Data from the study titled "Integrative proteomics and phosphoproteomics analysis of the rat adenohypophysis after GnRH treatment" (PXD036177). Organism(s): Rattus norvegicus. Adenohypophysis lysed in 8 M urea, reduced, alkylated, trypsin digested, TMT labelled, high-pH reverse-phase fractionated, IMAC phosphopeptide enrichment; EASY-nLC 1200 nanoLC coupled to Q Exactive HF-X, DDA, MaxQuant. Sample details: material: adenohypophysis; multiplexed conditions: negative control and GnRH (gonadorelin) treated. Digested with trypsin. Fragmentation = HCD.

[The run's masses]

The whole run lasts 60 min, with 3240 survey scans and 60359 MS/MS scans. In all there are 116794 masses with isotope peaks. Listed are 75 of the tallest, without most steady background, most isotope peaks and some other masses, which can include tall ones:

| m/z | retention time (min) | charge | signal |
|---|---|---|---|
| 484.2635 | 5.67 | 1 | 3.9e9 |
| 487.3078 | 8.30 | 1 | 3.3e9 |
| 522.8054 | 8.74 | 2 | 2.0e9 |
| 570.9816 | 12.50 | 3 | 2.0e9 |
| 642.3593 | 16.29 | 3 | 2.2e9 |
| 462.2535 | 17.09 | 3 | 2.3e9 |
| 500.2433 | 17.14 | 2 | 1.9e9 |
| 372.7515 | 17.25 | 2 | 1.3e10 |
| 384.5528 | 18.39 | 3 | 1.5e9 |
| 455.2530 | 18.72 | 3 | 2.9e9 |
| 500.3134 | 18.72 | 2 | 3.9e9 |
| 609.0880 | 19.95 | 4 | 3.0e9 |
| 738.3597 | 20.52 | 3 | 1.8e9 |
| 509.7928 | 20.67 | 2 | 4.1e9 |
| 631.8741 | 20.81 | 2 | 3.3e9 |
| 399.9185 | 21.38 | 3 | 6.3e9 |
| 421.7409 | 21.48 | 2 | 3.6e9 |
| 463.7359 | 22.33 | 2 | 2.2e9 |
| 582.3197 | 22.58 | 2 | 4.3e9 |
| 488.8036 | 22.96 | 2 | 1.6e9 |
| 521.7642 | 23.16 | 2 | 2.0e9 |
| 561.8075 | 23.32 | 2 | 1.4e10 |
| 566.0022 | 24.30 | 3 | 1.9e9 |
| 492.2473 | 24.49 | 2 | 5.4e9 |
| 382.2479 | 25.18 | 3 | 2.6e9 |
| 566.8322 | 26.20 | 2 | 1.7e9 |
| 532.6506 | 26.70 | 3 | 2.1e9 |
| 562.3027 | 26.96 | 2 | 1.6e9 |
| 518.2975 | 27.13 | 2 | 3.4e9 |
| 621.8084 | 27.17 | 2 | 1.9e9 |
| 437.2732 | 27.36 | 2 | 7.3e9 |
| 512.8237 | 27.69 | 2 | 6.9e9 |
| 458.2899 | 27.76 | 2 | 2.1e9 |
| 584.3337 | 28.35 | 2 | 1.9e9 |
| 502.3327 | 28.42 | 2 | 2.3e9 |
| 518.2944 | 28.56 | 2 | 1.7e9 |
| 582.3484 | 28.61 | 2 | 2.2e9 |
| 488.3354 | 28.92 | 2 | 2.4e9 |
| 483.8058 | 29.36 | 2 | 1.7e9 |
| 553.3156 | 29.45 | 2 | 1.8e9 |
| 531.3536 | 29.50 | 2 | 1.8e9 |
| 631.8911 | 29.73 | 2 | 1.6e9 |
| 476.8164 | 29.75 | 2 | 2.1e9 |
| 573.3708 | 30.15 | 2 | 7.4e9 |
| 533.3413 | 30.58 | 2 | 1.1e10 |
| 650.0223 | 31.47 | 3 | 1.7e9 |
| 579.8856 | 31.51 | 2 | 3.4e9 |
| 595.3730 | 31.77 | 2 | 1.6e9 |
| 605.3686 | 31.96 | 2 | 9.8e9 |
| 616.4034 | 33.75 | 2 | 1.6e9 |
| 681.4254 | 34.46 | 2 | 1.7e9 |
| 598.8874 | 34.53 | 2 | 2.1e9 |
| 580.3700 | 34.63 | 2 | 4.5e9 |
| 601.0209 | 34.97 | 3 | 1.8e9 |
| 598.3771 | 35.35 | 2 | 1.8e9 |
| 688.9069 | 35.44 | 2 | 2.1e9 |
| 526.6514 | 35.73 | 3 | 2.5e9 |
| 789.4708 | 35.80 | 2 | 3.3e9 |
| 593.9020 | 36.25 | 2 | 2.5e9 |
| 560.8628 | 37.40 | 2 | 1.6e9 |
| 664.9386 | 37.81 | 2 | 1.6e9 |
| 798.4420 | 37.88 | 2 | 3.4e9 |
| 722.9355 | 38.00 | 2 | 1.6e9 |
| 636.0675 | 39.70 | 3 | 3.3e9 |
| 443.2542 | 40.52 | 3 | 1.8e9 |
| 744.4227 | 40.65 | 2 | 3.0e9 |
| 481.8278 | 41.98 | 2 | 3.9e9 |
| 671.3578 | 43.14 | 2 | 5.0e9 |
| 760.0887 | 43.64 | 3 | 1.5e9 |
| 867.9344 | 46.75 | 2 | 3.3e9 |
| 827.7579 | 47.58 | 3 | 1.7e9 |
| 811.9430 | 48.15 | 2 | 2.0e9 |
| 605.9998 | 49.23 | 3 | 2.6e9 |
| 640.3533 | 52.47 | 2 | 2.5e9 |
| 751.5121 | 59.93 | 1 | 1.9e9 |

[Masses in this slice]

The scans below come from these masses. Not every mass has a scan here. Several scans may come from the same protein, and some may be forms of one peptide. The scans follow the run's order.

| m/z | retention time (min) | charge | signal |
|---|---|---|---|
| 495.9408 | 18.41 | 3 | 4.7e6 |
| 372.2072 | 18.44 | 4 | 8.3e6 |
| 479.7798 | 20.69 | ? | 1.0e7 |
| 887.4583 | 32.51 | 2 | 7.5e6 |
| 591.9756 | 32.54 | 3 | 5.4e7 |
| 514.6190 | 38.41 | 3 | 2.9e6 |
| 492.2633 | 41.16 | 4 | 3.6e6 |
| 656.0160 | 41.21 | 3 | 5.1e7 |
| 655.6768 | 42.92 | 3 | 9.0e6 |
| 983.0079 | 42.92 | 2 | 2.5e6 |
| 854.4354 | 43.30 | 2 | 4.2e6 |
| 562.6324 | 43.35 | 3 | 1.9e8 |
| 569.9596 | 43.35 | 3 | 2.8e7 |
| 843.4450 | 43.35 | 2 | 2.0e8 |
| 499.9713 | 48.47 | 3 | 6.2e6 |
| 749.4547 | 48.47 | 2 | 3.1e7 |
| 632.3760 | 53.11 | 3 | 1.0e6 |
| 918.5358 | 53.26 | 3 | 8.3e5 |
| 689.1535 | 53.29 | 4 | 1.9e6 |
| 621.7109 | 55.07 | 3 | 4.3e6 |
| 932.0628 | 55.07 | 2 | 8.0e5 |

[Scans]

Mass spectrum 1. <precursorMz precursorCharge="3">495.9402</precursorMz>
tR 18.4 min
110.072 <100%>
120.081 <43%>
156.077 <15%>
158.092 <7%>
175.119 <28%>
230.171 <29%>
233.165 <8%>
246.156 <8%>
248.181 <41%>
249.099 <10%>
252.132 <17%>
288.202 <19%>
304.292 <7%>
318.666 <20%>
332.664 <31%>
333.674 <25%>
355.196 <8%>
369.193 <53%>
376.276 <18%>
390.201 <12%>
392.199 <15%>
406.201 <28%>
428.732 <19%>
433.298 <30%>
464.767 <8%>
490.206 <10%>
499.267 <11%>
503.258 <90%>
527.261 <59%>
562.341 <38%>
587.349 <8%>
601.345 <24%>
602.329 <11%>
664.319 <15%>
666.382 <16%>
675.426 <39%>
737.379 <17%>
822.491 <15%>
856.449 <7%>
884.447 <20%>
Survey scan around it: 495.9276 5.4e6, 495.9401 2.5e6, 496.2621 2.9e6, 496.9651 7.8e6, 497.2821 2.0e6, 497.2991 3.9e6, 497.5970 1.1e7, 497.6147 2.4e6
Rank 1: [+229.1629]-C[+57.0215]HHFLEGK[+229.1629] (secure, 99%)
Source protein: Protein disulfide-isomerase (P4hb, P04785)
Interpreted peaks:
110.072 <100%> = immonium H
120.081 <43%> = immonium F
156.077 <15%> = n/a
158.092 <7%> = n/a
175.119 <28%> = n/a
230.171 <29%> = tag ion
233.165 <8%> = n/a
246.156 <8%> = n/a
248.181 <41%> = n/a
249.099 <10%> = n/a
252.132 <17%> = n/a
288.202 <19%> = n/a
304.292 <7%> = n/a
318.666 <20%> = n/a
332.664 <31%> = b3(2+)
333.674 <25%> = n/a
355.196 <8%> = n/a
369.193 <53%> = n/a
376.276 <18%> = y1
390.201 <12%> = b1
392.199 <15%> = n/a
406.201 <28%> = b4(2+)
428.732 <19%> = n/a
433.298 <30%> = y2
464.767 <8%> = n/a
490.206 <10%> = n/a
499.267 <11%> = a2
503.258 <90%> = n/a
527.261 <59%> = b2
562.341 <38%> = y3
587.349 <8%> = n/a
601.345 <24%> = n/a
602.329 <11%> = n/a
664.319 <15%> = b3
666.382 <16%> = n/a
675.426 <39%> = y4
737.379 <17%> = n/a
822.491 <15%> = y5
856.449 <7%> = n/a
884.447 <20%> = n/a

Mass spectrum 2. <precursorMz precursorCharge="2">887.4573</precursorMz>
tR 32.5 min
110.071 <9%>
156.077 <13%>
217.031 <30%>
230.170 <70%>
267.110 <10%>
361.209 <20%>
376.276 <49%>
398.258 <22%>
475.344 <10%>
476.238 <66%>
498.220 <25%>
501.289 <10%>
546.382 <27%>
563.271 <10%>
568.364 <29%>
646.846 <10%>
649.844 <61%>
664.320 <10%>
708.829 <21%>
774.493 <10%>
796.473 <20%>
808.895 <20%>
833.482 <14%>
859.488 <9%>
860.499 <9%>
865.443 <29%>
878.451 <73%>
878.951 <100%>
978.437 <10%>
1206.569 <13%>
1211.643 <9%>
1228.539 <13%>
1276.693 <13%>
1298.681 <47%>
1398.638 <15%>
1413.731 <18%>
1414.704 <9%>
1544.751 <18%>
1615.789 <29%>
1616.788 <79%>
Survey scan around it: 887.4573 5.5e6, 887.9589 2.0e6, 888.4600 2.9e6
Rank 1: [+229.1629]-MDSTANEVEAVK[+229.1629] and a sodium ion in place of a proton (+21.982 Da), position not fixed by the fragments (probable, 90%)
Source protein: Protein disulfide-isomerase (P4hb, P04785)
Interpreted peaks:
110.071 <9%> = n/a
156.077 <13%> = n/a
217.031 <30%> = n/a
230.170 <70%> = tag ion
267.110 <10%> = n/a
361.209 <20%> = b1
376.276 <49%> = y1
398.258 <22%> = n/a
475.344 <10%> = y2
476.238 <66%> = b2
498.220 <25%> = n/a
501.289 <10%> = n/a
546.382 <27%> = y3
563.271 <10%> = b3
568.364 <29%> = n/a
646.846 <10%> = n/a
649.844 <61%> = y10(2+)
664.320 <10%> = b4
708.829 <21%> = n/a
774.493 <10%> = n/a
796.473 <20%> = y5
808.895 <20%> = n/a
833.482 <14%> = n/a
859.488 <9%> = n/a
860.499 <9%> = n/a
865.443 <29%> = n/a
878.451 <73%> = prec-H2O(2+)
878.951 <100%> = prec-NH3(2+)
978.437 <10%> = b7
1206.569 <13%> = n/a
1211.643 <9%> = y9
1228.539 <13%> = b9
1276.693 <13%> = n/a
1298.681 <47%> = y10
1398.638 <15%> = b11
1413.731 <18%> = n/a
1414.704 <9%> = n/a
1544.751 <18%> = n/a
1615.789 <29%> = n/a
1616.788 <79%> = n/a

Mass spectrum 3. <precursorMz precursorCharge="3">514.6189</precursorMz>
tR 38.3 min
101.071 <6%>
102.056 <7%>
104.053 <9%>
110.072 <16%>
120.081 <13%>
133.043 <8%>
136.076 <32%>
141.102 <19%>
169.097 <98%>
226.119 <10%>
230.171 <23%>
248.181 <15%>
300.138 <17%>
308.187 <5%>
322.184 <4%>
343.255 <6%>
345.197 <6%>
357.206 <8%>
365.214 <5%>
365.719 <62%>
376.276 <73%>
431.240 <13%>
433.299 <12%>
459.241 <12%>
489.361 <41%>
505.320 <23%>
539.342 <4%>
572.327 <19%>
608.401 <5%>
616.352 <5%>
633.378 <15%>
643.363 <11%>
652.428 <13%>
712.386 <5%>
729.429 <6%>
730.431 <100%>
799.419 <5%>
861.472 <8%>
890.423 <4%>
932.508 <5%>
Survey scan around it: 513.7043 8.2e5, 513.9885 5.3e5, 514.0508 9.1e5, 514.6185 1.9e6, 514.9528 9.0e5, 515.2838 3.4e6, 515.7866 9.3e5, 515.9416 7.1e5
Rank 1: [+229.1629]-ADLSNC[+57.0215]LYK[+229.1629] (favoured, 70%); or something unlisted (outside chance, 30%)
Source protein: Nebulette (Nebl, D4A164), if the peptide is right
Interpreted peaks:
101.071 <6%> = n/a
102.056 <7%> = n/a
104.053 <9%> = n/a
110.072 <16%> = n/a
120.081 <13%> = n/a
133.043 <8%> = immonium C(cam)
136.076 <32%> = immonium Y
141.102 <19%> = n/a
169.097 <98%> = n/a
226.119 <10%> = n/a
230.171 <23%> = tag ion
248.181 <15%> = n/a
300.138 <17%> = n/a
308.187 <5%> = n/a
322.184 <4%> = n/a
343.255 <6%> = n/a
345.197 <6%> = n/a
357.206 <8%> = n/a
365.214 <5%> = n/a
365.719 <62%> = n/a
376.276 <73%> = y1
431.240 <13%> = n/a
433.299 <12%> = n/a
459.241 <12%> = n/a
489.361 <41%> = n/a
505.320 <23%> = n/a
539.342 <4%> = y2
572.327 <19%> = n/a
608.401 <5%> = n/a
616.352 <5%> = b4
633.378 <15%> = n/a
643.363 <11%> = n/a
652.428 <13%> = y3
712.386 <5%> = b5-H2O
729.429 <6%> = n/a
730.431 <100%> = n/a
799.419 <5%> = n/a
861.472 <8%> = n/a
890.423 <4%> = b6
932.508 <5%> = n/a

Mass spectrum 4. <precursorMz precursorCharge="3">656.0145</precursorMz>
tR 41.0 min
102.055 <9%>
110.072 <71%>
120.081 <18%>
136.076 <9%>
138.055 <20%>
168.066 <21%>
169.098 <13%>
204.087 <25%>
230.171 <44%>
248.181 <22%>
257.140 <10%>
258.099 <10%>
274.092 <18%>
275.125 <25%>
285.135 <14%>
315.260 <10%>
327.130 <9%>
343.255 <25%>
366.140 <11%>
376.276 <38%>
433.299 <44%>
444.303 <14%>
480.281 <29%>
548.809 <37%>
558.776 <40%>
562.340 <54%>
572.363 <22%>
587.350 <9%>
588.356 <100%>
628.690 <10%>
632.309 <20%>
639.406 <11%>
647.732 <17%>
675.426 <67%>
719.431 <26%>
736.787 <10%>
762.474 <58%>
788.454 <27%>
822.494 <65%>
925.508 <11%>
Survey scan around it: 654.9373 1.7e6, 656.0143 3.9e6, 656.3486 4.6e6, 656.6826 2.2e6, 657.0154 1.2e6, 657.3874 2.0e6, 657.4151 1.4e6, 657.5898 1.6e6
Compared with scan 1, this peptide measures about 480.22 Da heavier. Shared peaks include that scan's y1, y2, y3, y4 and y5.
Rank 1: [+229.1629]-ITQFC[+47.9847]HHFLEGK[+229.1629] (probable, 90%)
Source protein: Protein disulfide-isomerase (P4hb, P04785)
Interpreted peaks:
102.055 <9%> = immonium E
110.072 <71%> = immonium H
120.081 <18%> = immonium F
136.076 <9%> = n/a
138.055 <20%> = n/a
168.066 <21%> = n/a
169.098 <13%> = n/a
204.087 <25%> = n/a
230.171 <44%> = tag ion
248.181 <22%> = n/a
257.140 <10%> = HF-CO internal
258.099 <10%> = n/a
274.092 <18%> = n/a
275.125 <25%> = HH internal
285.135 <14%> = HF internal
315.260 <10%> = a1
327.130 <9%> = n/a
343.255 <25%> = b1
366.140 <11%> = n/a
376.276 <38%> = y1
433.299 <44%> = y2
444.303 <14%> = b2
480.281 <29%> = y6(2+)
548.809 <37%> = y7(2+)
558.776 <40%> = n/a
562.340 <54%> = y3
572.363 <22%> = b3
587.350 <9%> = n/a
588.356 <100%> = n/a
628.690 <10%> = n/a
632.309 <20%> = n/a
639.406 <11%> = n/a
647.732 <17%> = n/a
675.426 <67%> = y4
719.431 <26%> = b4
736.787 <10%> = n/a
762.474 <58%> = n/a
788.454 <27%> = n/a
822.494 <65%> = y5
925.508 <11%> = n/a

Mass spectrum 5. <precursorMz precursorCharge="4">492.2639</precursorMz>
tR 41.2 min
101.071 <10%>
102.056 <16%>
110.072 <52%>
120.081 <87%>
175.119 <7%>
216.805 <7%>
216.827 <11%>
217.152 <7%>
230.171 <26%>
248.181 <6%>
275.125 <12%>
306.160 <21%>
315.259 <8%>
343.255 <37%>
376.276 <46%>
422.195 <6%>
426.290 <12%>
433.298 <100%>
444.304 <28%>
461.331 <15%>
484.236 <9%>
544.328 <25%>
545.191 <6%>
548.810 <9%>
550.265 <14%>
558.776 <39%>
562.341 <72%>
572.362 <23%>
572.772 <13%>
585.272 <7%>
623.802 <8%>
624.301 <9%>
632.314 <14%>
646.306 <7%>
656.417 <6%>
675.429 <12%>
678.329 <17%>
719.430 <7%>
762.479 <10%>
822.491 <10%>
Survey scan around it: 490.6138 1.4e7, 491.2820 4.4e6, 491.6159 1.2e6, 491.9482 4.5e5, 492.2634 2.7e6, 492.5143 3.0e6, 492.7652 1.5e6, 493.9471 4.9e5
Same neutral mass as scan 4, at another charge and at about the same time. The peaks in common include scan 4's b3, b4, y1, y2, y3, y4, y5 and y7(2+).
Rank 1: [+229.1629]-ITQFC[+47.9847]HHFLEGK[+229.1629] (probable, 90%)
Source protein: Protein disulfide-isomerase (P4hb, P04785)
Interpreted peaks:
101.071 <10%> = immonium Q
102.056 <16%> = immonium E
110.072 <52%> = immonium H
120.081 <87%> = immonium F
175.119 <7%> = n/a
216.805 <7%> = n/a
216.827 <11%> = n/a
217.152 <7%> = y2(2+)
230.171 <26%> = tag ion
248.181 <6%> = n/a
275.125 <12%> = HH internal
306.160 <21%> = n/a
315.259 <8%> = a1
343.255 <37%> = b1
376.276 <46%> = y1
422.195 <6%> = HHF internal
426.290 <12%> = b2-H2O
433.298 <100%> = y2
444.304 <28%> = b2
461.331 <15%> = n/a
484.236 <9%> = n/a
544.328 <25%> = y3-H2O
545.191 <6%> = n/a
548.810 <9%> = y7(2+)
550.265 <14%> = n/a
558.776 <39%> = n/a
562.341 <72%> = y3
572.362 <23%> = b3
572.772 <13%> = b7(2+)
585.272 <7%> = n/a
623.802 <8%> = n/a
624.301 <9%> = y8(2+)
632.314 <14%> = n/a
646.306 <7%> = b8(2+)
656.417 <6%> = n/a
675.429 <12%> = y4
678.329 <17%> = n/a
719.430 <7%> = b4
762.479 <10%> = n/a
822.491 <10%> = y5

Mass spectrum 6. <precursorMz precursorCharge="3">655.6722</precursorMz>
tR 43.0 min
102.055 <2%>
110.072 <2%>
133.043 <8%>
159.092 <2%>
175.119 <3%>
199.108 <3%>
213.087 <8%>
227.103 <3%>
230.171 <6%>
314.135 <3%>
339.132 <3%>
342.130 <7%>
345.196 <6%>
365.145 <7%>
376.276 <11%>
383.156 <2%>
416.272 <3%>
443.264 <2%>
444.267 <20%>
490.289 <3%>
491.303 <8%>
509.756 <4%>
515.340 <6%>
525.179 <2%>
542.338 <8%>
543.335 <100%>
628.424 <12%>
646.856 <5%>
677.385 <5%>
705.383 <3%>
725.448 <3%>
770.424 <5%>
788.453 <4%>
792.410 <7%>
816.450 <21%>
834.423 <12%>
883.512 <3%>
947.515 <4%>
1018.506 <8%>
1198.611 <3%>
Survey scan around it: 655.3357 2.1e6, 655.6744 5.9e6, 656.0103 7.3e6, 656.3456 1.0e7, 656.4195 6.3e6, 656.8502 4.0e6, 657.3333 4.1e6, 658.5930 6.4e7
Rank 1: [+229.1629]-LM[+15.9949]SQELPEDWDK[+229.1629] (secure, 99%)
Source protein: Protein disulfide-isomerase (P4hb, P04785)
Interpreted peaks:
102.055 <2%> = immonium E
110.072 <2%> = n/a
133.043 <8%> = n/a
159.092 <2%> = immonium W
175.119 <3%> = n/a
199.108 <3%> = n/a
213.087 <8%> = n/a
227.103 <3%> = n/a
230.171 <6%> = tag ion
314.135 <3%> = n/a
339.132 <3%> = n/a
342.130 <7%> = PED internal
345.196 <6%> = n/a
365.145 <7%> = n/a
376.276 <11%> = y1
383.156 <2%> = n/a
416.272 <3%> = n/a
443.264 <2%> = n/a
444.267 <20%> = n/a
490.289 <3%> = b2
491.303 <8%> = y2
509.756 <4%> = y6(2+)
515.340 <6%> = n/a
525.179 <2%> = n/a
542.338 <8%> = n/a
543.335 <100%> = n/a
628.424 <12%> = n/a
646.856 <5%> = n/a
677.385 <5%> = y3
705.383 <3%> = b4
725.448 <3%> = n/a
770.424 <5%> = b5-CH4SO
788.453 <4%> = n/a
792.410 <7%> = y4
816.450 <21%> = n/a
834.423 <12%> = b5
883.512 <3%> = b6-CH4SO
947.515 <4%> = b6
1018.506 <8%> = y6
1198.611 <3%> = n/a

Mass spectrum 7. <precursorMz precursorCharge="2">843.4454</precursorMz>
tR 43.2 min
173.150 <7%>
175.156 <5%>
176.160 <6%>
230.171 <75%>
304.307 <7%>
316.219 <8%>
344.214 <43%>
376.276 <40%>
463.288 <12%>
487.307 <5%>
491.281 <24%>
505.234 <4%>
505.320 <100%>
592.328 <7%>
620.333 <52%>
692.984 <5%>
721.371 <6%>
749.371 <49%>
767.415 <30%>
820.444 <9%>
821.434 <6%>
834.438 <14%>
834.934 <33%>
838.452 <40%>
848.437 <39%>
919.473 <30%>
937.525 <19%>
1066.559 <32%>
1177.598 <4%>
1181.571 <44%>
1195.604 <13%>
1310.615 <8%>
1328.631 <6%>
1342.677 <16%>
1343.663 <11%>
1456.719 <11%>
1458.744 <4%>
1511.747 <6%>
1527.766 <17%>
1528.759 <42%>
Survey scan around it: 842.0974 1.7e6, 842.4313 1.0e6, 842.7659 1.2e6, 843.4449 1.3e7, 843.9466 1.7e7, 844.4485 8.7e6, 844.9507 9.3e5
Rank 1: [+229.1629]-NFEEVAFDEK[+229.1629] (secure, 99%)
Source protein: Protein disulfide-isomerase (P4hb, P04785)
Interpreted peaks:
173.150 <7%> = n/a
175.156 <5%> = n/a
176.160 <6%> = n/a
230.171 <75%> = tag ion
304.307 <7%> = n/a
316.219 <8%> = a1
344.214 <43%> = b1
376.276 <40%> = y1
463.288 <12%> = a2
487.307 <5%> = y2-H2O
491.281 <24%> = b2
505.234 <4%> = FEEV internal
505.320 <100%> = y2
592.328 <7%> = a3
620.333 <52%> = n/a
692.984 <5%> = n/a
721.371 <6%> = a4
749.371 <49%> = b4
767.415 <30%> = y4
820.444 <9%> = y5-H2O
821.434 <6%> = y5-NH3
834.438 <14%> = prec-H2O(2+)
834.934 <33%> = prec-NH3(2+)
838.452 <40%> = y5
848.437 <39%> = b5
919.473 <30%> = b6
937.525 <19%> = y6
1066.559 <32%> = n/a
1177.598 <4%> = y8-H2O
1181.571 <44%> = b8
1195.604 <13%> = y8
1310.615 <8%> = b9
1328.631 <6%> = n/a
1342.677 <16%> = y9
1343.663 <11%> = n/a
1456.719 <11%> = n/a
1458.744 <4%> = n/a
1511.747 <6%> = n/a
1527.766 <17%> = n/a
1528.759 <42%> = n/a

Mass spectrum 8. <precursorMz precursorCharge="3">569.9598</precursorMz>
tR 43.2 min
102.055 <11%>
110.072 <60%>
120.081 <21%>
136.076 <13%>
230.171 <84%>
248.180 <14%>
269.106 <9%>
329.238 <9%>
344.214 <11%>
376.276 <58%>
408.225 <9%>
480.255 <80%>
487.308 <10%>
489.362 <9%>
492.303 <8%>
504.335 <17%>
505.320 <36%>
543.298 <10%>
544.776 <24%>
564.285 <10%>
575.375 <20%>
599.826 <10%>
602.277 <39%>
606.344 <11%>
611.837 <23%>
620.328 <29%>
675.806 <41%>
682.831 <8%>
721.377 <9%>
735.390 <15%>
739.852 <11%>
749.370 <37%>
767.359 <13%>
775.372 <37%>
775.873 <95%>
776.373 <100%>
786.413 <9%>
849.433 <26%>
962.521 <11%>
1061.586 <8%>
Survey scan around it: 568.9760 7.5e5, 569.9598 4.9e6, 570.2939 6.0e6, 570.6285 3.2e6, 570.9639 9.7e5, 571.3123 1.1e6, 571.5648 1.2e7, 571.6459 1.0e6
Relative to scan 7, the neutral mass is about 21.98 Da heavier. Shared peaks include scan 7's b1, b4, y1 and y2.
Rank 1: [+229.1629]-NFEEVAFDEK[+229.1629] and a sodium ion in place of a proton (+21.982 Da), position not fixed by the fragments (probable, 90%)
Source protein: Protein disulfide-isomerase (P4hb, P04785)
Interpreted peaks:
102.055 <11%> = immonium E
110.072 <60%> = n/a
120.081 <21%> = immonium F
136.076 <13%> = n/a
230.171 <84%> = tag ion
248.180 <14%> = n/a
269.106 <9%> = n/a
329.238 <9%> = n/a
344.214 <11%> = b1
376.276 <58%> = y1
408.225 <9%> = n/a
480.255 <80%> = y6(2+)
487.308 <10%> = y2-H2O
489.362 <9%> = n/a
492.303 <8%> = n/a
504.335 <17%> = n/a
505.320 <36%> = y2
543.298 <10%> = n/a
544.776 <24%> = y7(2+)
564.285 <10%> = prec-NH3(3+)
575.375 <20%> = n/a
599.826 <10%> = n/a
602.277 <39%> = n/a
606.344 <11%> = n/a
611.837 <23%> = n/a
620.328 <29%> = b3
675.806 <41%> = n/a
682.831 <8%> = y9(2+)
721.377 <9%> = a4
735.390 <15%> = n/a
739.852 <11%> = n/a
749.370 <37%> = b4
767.359 <13%> = n/a
775.372 <37%> = n/a
775.873 <95%> = n/a
776.373 <100%> = n/a
786.413 <9%> = n/a
849.433 <26%> = n/a
962.521 <11%> = n/a
1061.586 <8%> = n/a

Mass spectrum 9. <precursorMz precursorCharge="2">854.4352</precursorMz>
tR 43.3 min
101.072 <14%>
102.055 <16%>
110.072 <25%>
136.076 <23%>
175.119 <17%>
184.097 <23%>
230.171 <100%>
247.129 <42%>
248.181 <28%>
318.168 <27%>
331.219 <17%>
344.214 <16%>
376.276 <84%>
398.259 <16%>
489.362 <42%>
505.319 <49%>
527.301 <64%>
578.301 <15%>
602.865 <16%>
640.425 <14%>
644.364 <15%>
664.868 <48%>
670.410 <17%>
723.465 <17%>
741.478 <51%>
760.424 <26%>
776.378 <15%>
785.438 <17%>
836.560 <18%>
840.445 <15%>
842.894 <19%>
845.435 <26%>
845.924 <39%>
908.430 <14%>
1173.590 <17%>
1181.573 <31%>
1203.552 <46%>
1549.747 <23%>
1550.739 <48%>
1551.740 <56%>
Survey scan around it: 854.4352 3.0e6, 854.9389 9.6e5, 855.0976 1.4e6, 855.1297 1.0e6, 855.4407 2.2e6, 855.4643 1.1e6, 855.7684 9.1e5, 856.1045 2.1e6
Rank 1: no reliable match

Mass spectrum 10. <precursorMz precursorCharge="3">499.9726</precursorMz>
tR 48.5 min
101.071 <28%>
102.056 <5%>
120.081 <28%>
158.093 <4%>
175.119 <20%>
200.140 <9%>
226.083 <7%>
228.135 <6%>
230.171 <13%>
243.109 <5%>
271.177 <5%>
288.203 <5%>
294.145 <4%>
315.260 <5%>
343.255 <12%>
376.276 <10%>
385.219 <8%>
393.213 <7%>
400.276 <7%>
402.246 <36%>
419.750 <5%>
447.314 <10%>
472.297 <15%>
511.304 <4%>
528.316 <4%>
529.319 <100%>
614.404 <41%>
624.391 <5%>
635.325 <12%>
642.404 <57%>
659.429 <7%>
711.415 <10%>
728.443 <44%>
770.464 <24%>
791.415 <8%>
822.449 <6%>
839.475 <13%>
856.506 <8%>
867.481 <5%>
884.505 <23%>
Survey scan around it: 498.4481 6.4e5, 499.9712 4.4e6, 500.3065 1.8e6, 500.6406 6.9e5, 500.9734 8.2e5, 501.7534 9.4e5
Rank 1: [+229.1629]-IEGLQNLVNLR (secure, 99%)
Source protein: Protein phosphatase 1 regulatory subunit 7 (Ppp1r7, Q5HZV9)
Interpreted peaks:
101.071 <28%> = immonium Q
102.056 <5%> = immonium E
120.081 <28%> = n/a
158.093 <4%> = y1-NH3
175.119 <20%> = y1
200.140 <9%> = NL-CO internal
226.083 <7%> = n/a
228.135 <6%> = NL internal
230.171 <13%> = tag ion
243.109 <5%> = QN internal
271.177 <5%> = y2-NH3
288.203 <5%> = y2
294.145 <4%> = n/a
315.260 <5%> = a1
343.255 <12%> = b1
376.276 <10%> = n/a
385.219 <8%> = y3-NH3
393.213 <7%> = n/a
400.276 <7%> = n/a
402.246 <36%> = y3
419.750 <5%> = n/a
447.314 <10%> = n/a
472.297 <15%> = b2
511.304 <4%> = b3-H2O
528.316 <4%> = n/a
529.319 <100%> = b3
614.404 <41%> = y5
624.391 <5%> = b4-H2O
635.325 <12%> = n/a
642.404 <57%> = b4
659.429 <7%> = n/a
711.415 <10%> = y6-NH3
728.443 <44%> = y6
770.464 <24%> = b5
791.415 <8%> = n/a
822.449 <6%> = n/a
839.475 <13%> = y7-NH3
856.506 <8%> = y7
867.481 <5%> = b6-NH3
884.505 <23%> = b6

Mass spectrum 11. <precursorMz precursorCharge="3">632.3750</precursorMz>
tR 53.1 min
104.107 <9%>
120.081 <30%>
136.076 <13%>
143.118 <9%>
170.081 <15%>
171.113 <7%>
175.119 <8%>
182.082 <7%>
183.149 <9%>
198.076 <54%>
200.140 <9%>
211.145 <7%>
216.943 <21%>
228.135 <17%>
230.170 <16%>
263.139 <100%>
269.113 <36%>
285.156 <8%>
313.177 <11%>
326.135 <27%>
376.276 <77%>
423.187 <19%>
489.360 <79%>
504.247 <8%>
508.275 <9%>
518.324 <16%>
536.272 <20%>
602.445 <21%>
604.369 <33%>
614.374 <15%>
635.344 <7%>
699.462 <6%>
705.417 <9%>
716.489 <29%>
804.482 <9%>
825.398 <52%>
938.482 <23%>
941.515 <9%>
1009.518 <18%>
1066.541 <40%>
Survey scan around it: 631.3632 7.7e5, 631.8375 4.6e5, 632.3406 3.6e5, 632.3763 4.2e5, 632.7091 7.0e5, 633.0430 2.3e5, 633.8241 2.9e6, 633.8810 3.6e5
Rank 1: [+229.1629]-VYW[+31.9898]DLAGLNLIK[+229.1629] (probable, 85%); or something unlisted (outside chance, 15%)
Source protein: T-cell immunomodulatory protein (Itfg1, Q8R4E1)
Interpreted peaks:
104.107 <9%> = n/a
120.081 <30%> = n/a
136.076 <13%> = immonium Y
143.118 <9%> = n/a
170.081 <15%> = n/a
171.113 <7%> = n/a
175.119 <8%> = n/a
182.082 <7%> = n/a
183.149 <9%> = n/a
198.076 <54%> = n/a
200.140 <9%> = n/a
211.145 <7%> = n/a
216.943 <21%> = n/a
228.135 <17%> = n/a
230.170 <16%> = tag ion
263.139 <100%> = n/a
269.113 <36%> = n/a
285.156 <8%> = GLN internal
313.177 <11%> = n/a
326.135 <27%> = n/a
376.276 <77%> = y1
423.187 <19%> = n/a
489.360 <79%> = y2
504.247 <8%> = n/a
508.275 <9%> = n/a
518.324 <16%> = n/a
536.272 <20%> = n/a
602.445 <21%> = y3
604.369 <33%> = n/a
614.374 <15%> = n/a
635.344 <7%> = n/a
699.462 <6%> = y4-NH3
705.417 <9%> = n/a
716.489 <29%> = y4
804.482 <9%> = n/a
825.398 <52%> = b4
938.482 <23%> = b5
941.515 <9%> = n/a
1009.518 <18%> = b6
1066.541 <40%> = b7

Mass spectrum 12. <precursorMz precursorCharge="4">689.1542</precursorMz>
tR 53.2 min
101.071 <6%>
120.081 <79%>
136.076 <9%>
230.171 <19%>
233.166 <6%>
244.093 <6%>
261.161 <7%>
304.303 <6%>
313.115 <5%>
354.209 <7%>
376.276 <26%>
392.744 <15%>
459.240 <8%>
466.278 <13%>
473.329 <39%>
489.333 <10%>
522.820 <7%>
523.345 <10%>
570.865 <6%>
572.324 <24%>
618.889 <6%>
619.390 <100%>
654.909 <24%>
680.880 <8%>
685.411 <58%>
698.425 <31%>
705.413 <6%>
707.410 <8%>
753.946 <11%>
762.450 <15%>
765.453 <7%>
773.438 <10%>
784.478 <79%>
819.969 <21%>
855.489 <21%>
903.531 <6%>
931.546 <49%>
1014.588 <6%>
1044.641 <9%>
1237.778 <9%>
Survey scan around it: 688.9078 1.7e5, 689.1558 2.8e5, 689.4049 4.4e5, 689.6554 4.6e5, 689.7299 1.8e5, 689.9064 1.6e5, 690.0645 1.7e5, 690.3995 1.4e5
Rank 1: [+229.1629]-NDLIVFLADQSAPYFK[+229.1629]PK[+229.1629] (secure, 99%)
Source protein: T-cell immunomodulatory protein (Itfg1, Q8R4E1)
Interpreted peaks:
101.071 <6%> = immonium Q
120.081 <79%> = immonium F
136.076 <9%> = immonium Y
230.171 <19%> = tag ion
233.166 <6%> = FL-CO internal
244.093 <6%> = DQ internal
261.161 <7%> = FL internal
304.303 <6%> = n/a
313.115 <5%> = n/a
354.209 <7%> = n/a
376.276 <26%> = y1
392.744 <15%> = n/a
459.240 <8%> = b2
466.278 <13%> = n/a
473.329 <39%> = y2
489.333 <10%> = y4(2+)
522.820 <7%> = n/a
523.345 <10%> = n/a
570.865 <6%> = y5(2+)
572.324 <24%> = b3
618.889 <6%> = n/a
619.390 <100%> = y6(2+)
654.909 <24%> = y7(2+)
680.880 <8%> = n/a
685.411 <58%> = b4
698.425 <31%> = y8(2+)
705.413 <6%> = n/a
707.410 <8%> = n/a
753.946 <11%> = y9-NH3(2+)
762.450 <15%> = y9(2+)
765.453 <7%> = PYFK[+229.1629] internal
773.438 <10%> = n/a
784.478 <79%> = b5
819.969 <21%> = y10(2+)
855.489 <21%> = y11(2+)
903.531 <6%> = n/a
931.546 <49%> = b6
1014.588 <6%> = n/a
1044.641 <9%> = n/a
1237.778 <9%> = y6

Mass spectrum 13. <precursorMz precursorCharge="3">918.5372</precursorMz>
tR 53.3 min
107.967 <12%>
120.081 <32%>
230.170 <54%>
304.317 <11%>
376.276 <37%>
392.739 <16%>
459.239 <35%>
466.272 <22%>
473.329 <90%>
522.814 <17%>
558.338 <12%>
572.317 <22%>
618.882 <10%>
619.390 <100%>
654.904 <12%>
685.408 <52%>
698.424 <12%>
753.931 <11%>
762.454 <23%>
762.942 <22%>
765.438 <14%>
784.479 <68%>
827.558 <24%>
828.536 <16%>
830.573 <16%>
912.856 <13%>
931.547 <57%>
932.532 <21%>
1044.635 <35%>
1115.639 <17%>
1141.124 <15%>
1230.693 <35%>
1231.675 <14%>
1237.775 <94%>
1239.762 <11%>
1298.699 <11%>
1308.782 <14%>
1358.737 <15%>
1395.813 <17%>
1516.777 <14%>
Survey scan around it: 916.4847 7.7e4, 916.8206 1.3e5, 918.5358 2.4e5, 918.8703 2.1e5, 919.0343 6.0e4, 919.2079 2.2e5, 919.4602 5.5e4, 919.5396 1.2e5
Same neutral mass as scan 12, at another charge and at about the same time. The peaks in common include scan 12's b6, y1, y2, y6, y6(2+), y7(2+), y8(2+) and y9(2+).
Rank 1: [+229.1629]-NDLIVFLADQSAPYFK[+229.1629]PK[+229.1629] (secure, 99%)
Source protein: T-cell immunomodulatory protein (Itfg1, Q8R4E1)
Interpreted peaks:
107.967 <12%> = n/a
120.081 <32%> = immonium F
230.170 <54%> = tag ion
304.317 <11%> = n/a
376.276 <37%> = y1
392.739 <16%> = n/a
459.239 <35%> = b2
466.272 <22%> = n/a
473.329 <90%> = y2
522.814 <17%> = n/a
558.338 <12%> = n/a
572.317 <22%> = b3
618.882 <10%> = n/a
619.390 <100%> = y6(2+)
654.904 <12%> = y7(2+)
685.408 <52%> = b4
698.424 <12%> = y8(2+)
753.931 <11%> = y9-NH3(2+)
762.454 <23%> = y9(2+)
762.942 <22%> = n/a
765.438 <14%> = n/a
784.479 <68%> = b5
827.558 <24%> = n/a
828.536 <16%> = n/a
830.573 <16%> = y3
912.856 <13%> = prec-NH3(3+)
931.547 <57%> = b6
932.532 <21%> = n/a
1044.635 <35%> = b7
1115.639 <17%> = n/a
1141.124 <15%> = b16(2+)
1230.693 <35%> = b9
1231.675 <14%> = n/a
1237.775 <94%> = y6
1239.762 <11%> = n/a
1298.699 <11%> = n/a
1308.782 <14%> = n/a
1358.737 <15%> = b10
1395.813 <17%> = n/a
1516.777 <14%> = n/a

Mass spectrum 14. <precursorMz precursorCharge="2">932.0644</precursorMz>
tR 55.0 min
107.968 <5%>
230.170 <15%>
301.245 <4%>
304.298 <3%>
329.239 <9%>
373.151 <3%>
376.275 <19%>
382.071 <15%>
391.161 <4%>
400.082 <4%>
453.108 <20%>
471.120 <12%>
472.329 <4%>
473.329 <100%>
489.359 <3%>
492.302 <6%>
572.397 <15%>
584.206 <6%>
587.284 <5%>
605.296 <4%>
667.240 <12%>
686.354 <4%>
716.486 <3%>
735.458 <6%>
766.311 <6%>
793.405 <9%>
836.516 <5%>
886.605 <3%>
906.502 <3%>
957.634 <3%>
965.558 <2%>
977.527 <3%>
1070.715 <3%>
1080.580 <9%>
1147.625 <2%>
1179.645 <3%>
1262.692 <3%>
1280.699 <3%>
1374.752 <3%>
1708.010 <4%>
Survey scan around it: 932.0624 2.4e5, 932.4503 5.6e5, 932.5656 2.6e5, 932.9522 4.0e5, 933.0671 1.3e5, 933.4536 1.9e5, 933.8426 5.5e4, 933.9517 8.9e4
Against scan 11, the neutral mass is about 31.99 Da lighter. The peaks in common include that scan's y1, y2 and y4. Shifted by that mass: scan 11's b4 to 793.405, b5 to 906.502, b6 to 977.527.
Rank 1: [+229.1629]-VYWDLAGLNLIK[+229.1629] (secure, 99%)
Source protein: T-cell immunomodulatory protein (Itfg1, Q8R4E1)
Interpreted peaks:
107.968 <5%> = n/a
230.170 <15%> = tag ion
301.245 <4%> = a1
304.298 <3%> = n/a
329.239 <9%> = b1
373.151 <3%> = n/a
376.275 <19%> = y1
382.071 <15%> = n/a
391.161 <4%> = n/a
400.082 <4%> = n/a
453.108 <20%> = n/a
471.120 <12%> = n/a
472.329 <4%> = y2-NH3
473.329 <100%> = n/a
489.359 <3%> = y2
492.302 <6%> = b2
572.397 <15%> = n/a
584.206 <6%> = n/a
587.284 <5%> = n/a
605.296 <4%> = n/a
667.240 <12%> = n/a
686.354 <4%> = n/a
716.486 <3%> = y4
735.458 <6%> = n/a
766.311 <6%> = n/a
793.405 <9%> = b4
836.516 <5%> = n/a
886.605 <3%> = y6
906.502 <3%> = b5
957.634 <3%> = y7
965.558 <2%> = n/a
977.527 <3%> = b6
1070.715 <3%> = y8
1080.580 <9%> = n/a
1147.625 <2%> = b8
1179.645 <3%> = n/a
1262.692 <3%> = n/a
1280.699 <3%> = n/a
1374.752 <3%> = b10
1708.010 <4%> = n/a

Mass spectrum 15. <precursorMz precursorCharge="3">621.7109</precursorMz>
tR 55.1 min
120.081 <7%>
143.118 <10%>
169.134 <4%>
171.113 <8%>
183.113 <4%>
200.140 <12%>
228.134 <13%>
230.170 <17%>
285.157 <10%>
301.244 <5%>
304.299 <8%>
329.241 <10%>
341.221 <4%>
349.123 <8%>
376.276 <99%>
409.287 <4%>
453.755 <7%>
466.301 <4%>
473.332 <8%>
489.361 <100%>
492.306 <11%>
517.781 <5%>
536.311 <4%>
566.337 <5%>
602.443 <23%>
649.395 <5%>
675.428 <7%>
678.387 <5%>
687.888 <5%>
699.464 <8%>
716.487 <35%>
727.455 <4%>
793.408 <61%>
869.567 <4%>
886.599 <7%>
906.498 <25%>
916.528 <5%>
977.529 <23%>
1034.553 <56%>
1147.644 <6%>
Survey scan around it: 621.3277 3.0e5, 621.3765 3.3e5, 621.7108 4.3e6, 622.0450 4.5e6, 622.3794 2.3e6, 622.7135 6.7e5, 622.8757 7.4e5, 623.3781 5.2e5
Same neutral mass as scan 14, in a different charge state and at about the same time. Recurring here: that scan's b4, b5, b6, b8, y1, y2, y4 and y6.
Rank 1: [+229.1629]-VYWDLAGLNLIK[+229.1629] (secure, 99%)
Source protein: T-cell immunomodulatory protein (Itfg1, Q8R4E1)
Interpreted peaks:
120.081 <7%> = n/a
143.118 <10%> = GL-CO internal
169.134 <4%> = n/a
171.113 <8%> = GL internal
183.113 <4%> = n/a
200.140 <12%> = LN-CO internal
228.134 <13%> = LN internal
230.170 <17%> = tag ion
285.157 <10%> = GLN internal
301.244 <5%> = a1
304.299 <8%> = n/a
329.241 <10%> = b1
341.221 <4%> = LNL internal
349.123 <8%> = n/a
376.276 <99%> = y1
409.287 <4%> = n/a
453.755 <7%> = n/a
466.301 <4%> = n/a
473.332 <8%> = n/a
489.361 <100%> = y2
492.306 <11%> = b2
517.781 <5%> = n/a
536.311 <4%> = n/a
566.337 <5%> = n/a
602.443 <23%> = y3
649.395 <5%> = n/a
675.428 <7%> = n/a
678.387 <5%> = b3
687.888 <5%> = n/a
699.464 <8%> = y4-NH3
716.487 <35%> = y4
727.455 <4%> = n/a
793.408 <61%> = b4
869.567 <4%> = y6-NH3
886.599 <7%> = y6
906.498 <25%> = b5
916.528 <5%> = n/a
977.529 <23%> = b6
1034.553 <56%> = b7
1147.644 <6%> = b8

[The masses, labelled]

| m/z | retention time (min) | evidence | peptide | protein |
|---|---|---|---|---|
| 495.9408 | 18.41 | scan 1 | [+229.1629]-C[+57.0215]HHFLEGK[+229.1629] | P4hb |
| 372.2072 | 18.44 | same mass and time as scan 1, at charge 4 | [+229.1629]-C[+57.0215]HHFLEGK[+229.1629] | P4hb |
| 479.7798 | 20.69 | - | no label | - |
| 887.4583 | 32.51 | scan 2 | [+229.1629]-MDSTANEVEAVK[+229.1629] plus a sodium ion in place of a proton (+21.982 Da), site not determined | P4hb |
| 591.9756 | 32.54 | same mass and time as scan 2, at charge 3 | [+229.1629]-MDSTANEVEAVK[+229.1629] with a sodium ion in place of a proton (+21.982 Da) (unlocalised) | P4hb |
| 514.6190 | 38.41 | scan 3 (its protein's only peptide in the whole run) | [+229.1629]-ADLSNC[+57.0215]LYK[+229.1629] (uncertain) | Nebl, if the peptide is right (rests on one peptide) |
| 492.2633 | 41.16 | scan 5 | [+229.1629]-ITQFC[+47.9847]HHFLEGK[+229.1629] | P4hb |
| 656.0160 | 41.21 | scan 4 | [+229.1629]-ITQFC[+47.9847]HHFLEGK[+229.1629] | P4hb |
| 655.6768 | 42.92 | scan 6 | [+229.1629]-LM[+15.9949]SQELPEDWDK[+229.1629] | P4hb |
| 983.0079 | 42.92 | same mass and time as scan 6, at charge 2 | [+229.1629]-LM[+15.9949]SQELPEDWDK[+229.1629] | P4hb |
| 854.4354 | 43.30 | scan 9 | no label | - |
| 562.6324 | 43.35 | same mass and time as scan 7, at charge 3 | [+229.1629]-NFEEVAFDEK[+229.1629] | P4hb |
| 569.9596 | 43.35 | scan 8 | [+229.1629]-NFEEVAFDEK[+229.1629] plus a sodium ion in place of a proton (+21.982 Da), site not determined | P4hb |
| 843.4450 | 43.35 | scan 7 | [+229.1629]-NFEEVAFDEK[+229.1629] | P4hb |
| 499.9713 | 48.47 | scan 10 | [+229.1629]-IEGLQNLVNLR | Ppp1r7 |
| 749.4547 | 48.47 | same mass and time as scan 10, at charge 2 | [+229.1629]-IEGLQNLVNLR | Ppp1r7 |
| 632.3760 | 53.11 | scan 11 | [+229.1629]-VYW[+31.9898]DLAGLNLIK[+229.1629] | Itfg1 |
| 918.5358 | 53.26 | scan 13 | [+229.1629]-NDLIVFLADQSAPYFK[+229.1629]PK[+229.1629] | Itfg1 |
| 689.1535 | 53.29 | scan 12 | [+229.1629]-NDLIVFLADQSAPYFK[+229.1629]PK[+229.1629] | Itfg1 |
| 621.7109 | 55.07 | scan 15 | [+229.1629]-VYWDLAGLNLIK[+229.1629] | Itfg1 |
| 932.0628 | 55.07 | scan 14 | [+229.1629]-VYWDLAGLNLIK[+229.1629] | Itfg1 |

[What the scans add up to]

- Scans 1, 2, 4, 5, 6, 7 and 8: 5 peptides of Protein disulfide-isomerase (P4hb, P04785). These scans cover residues 341-352, 357-368, 378-387 and 427-438 of its 509 residues.
- Scans 11, 12, 13, 14 and 15: 2 peptides of T-cell immunomodulatory protein (Itfg1, Q8R4E1). These scans cover residues 70-87 and 381-392 of its 610 residues.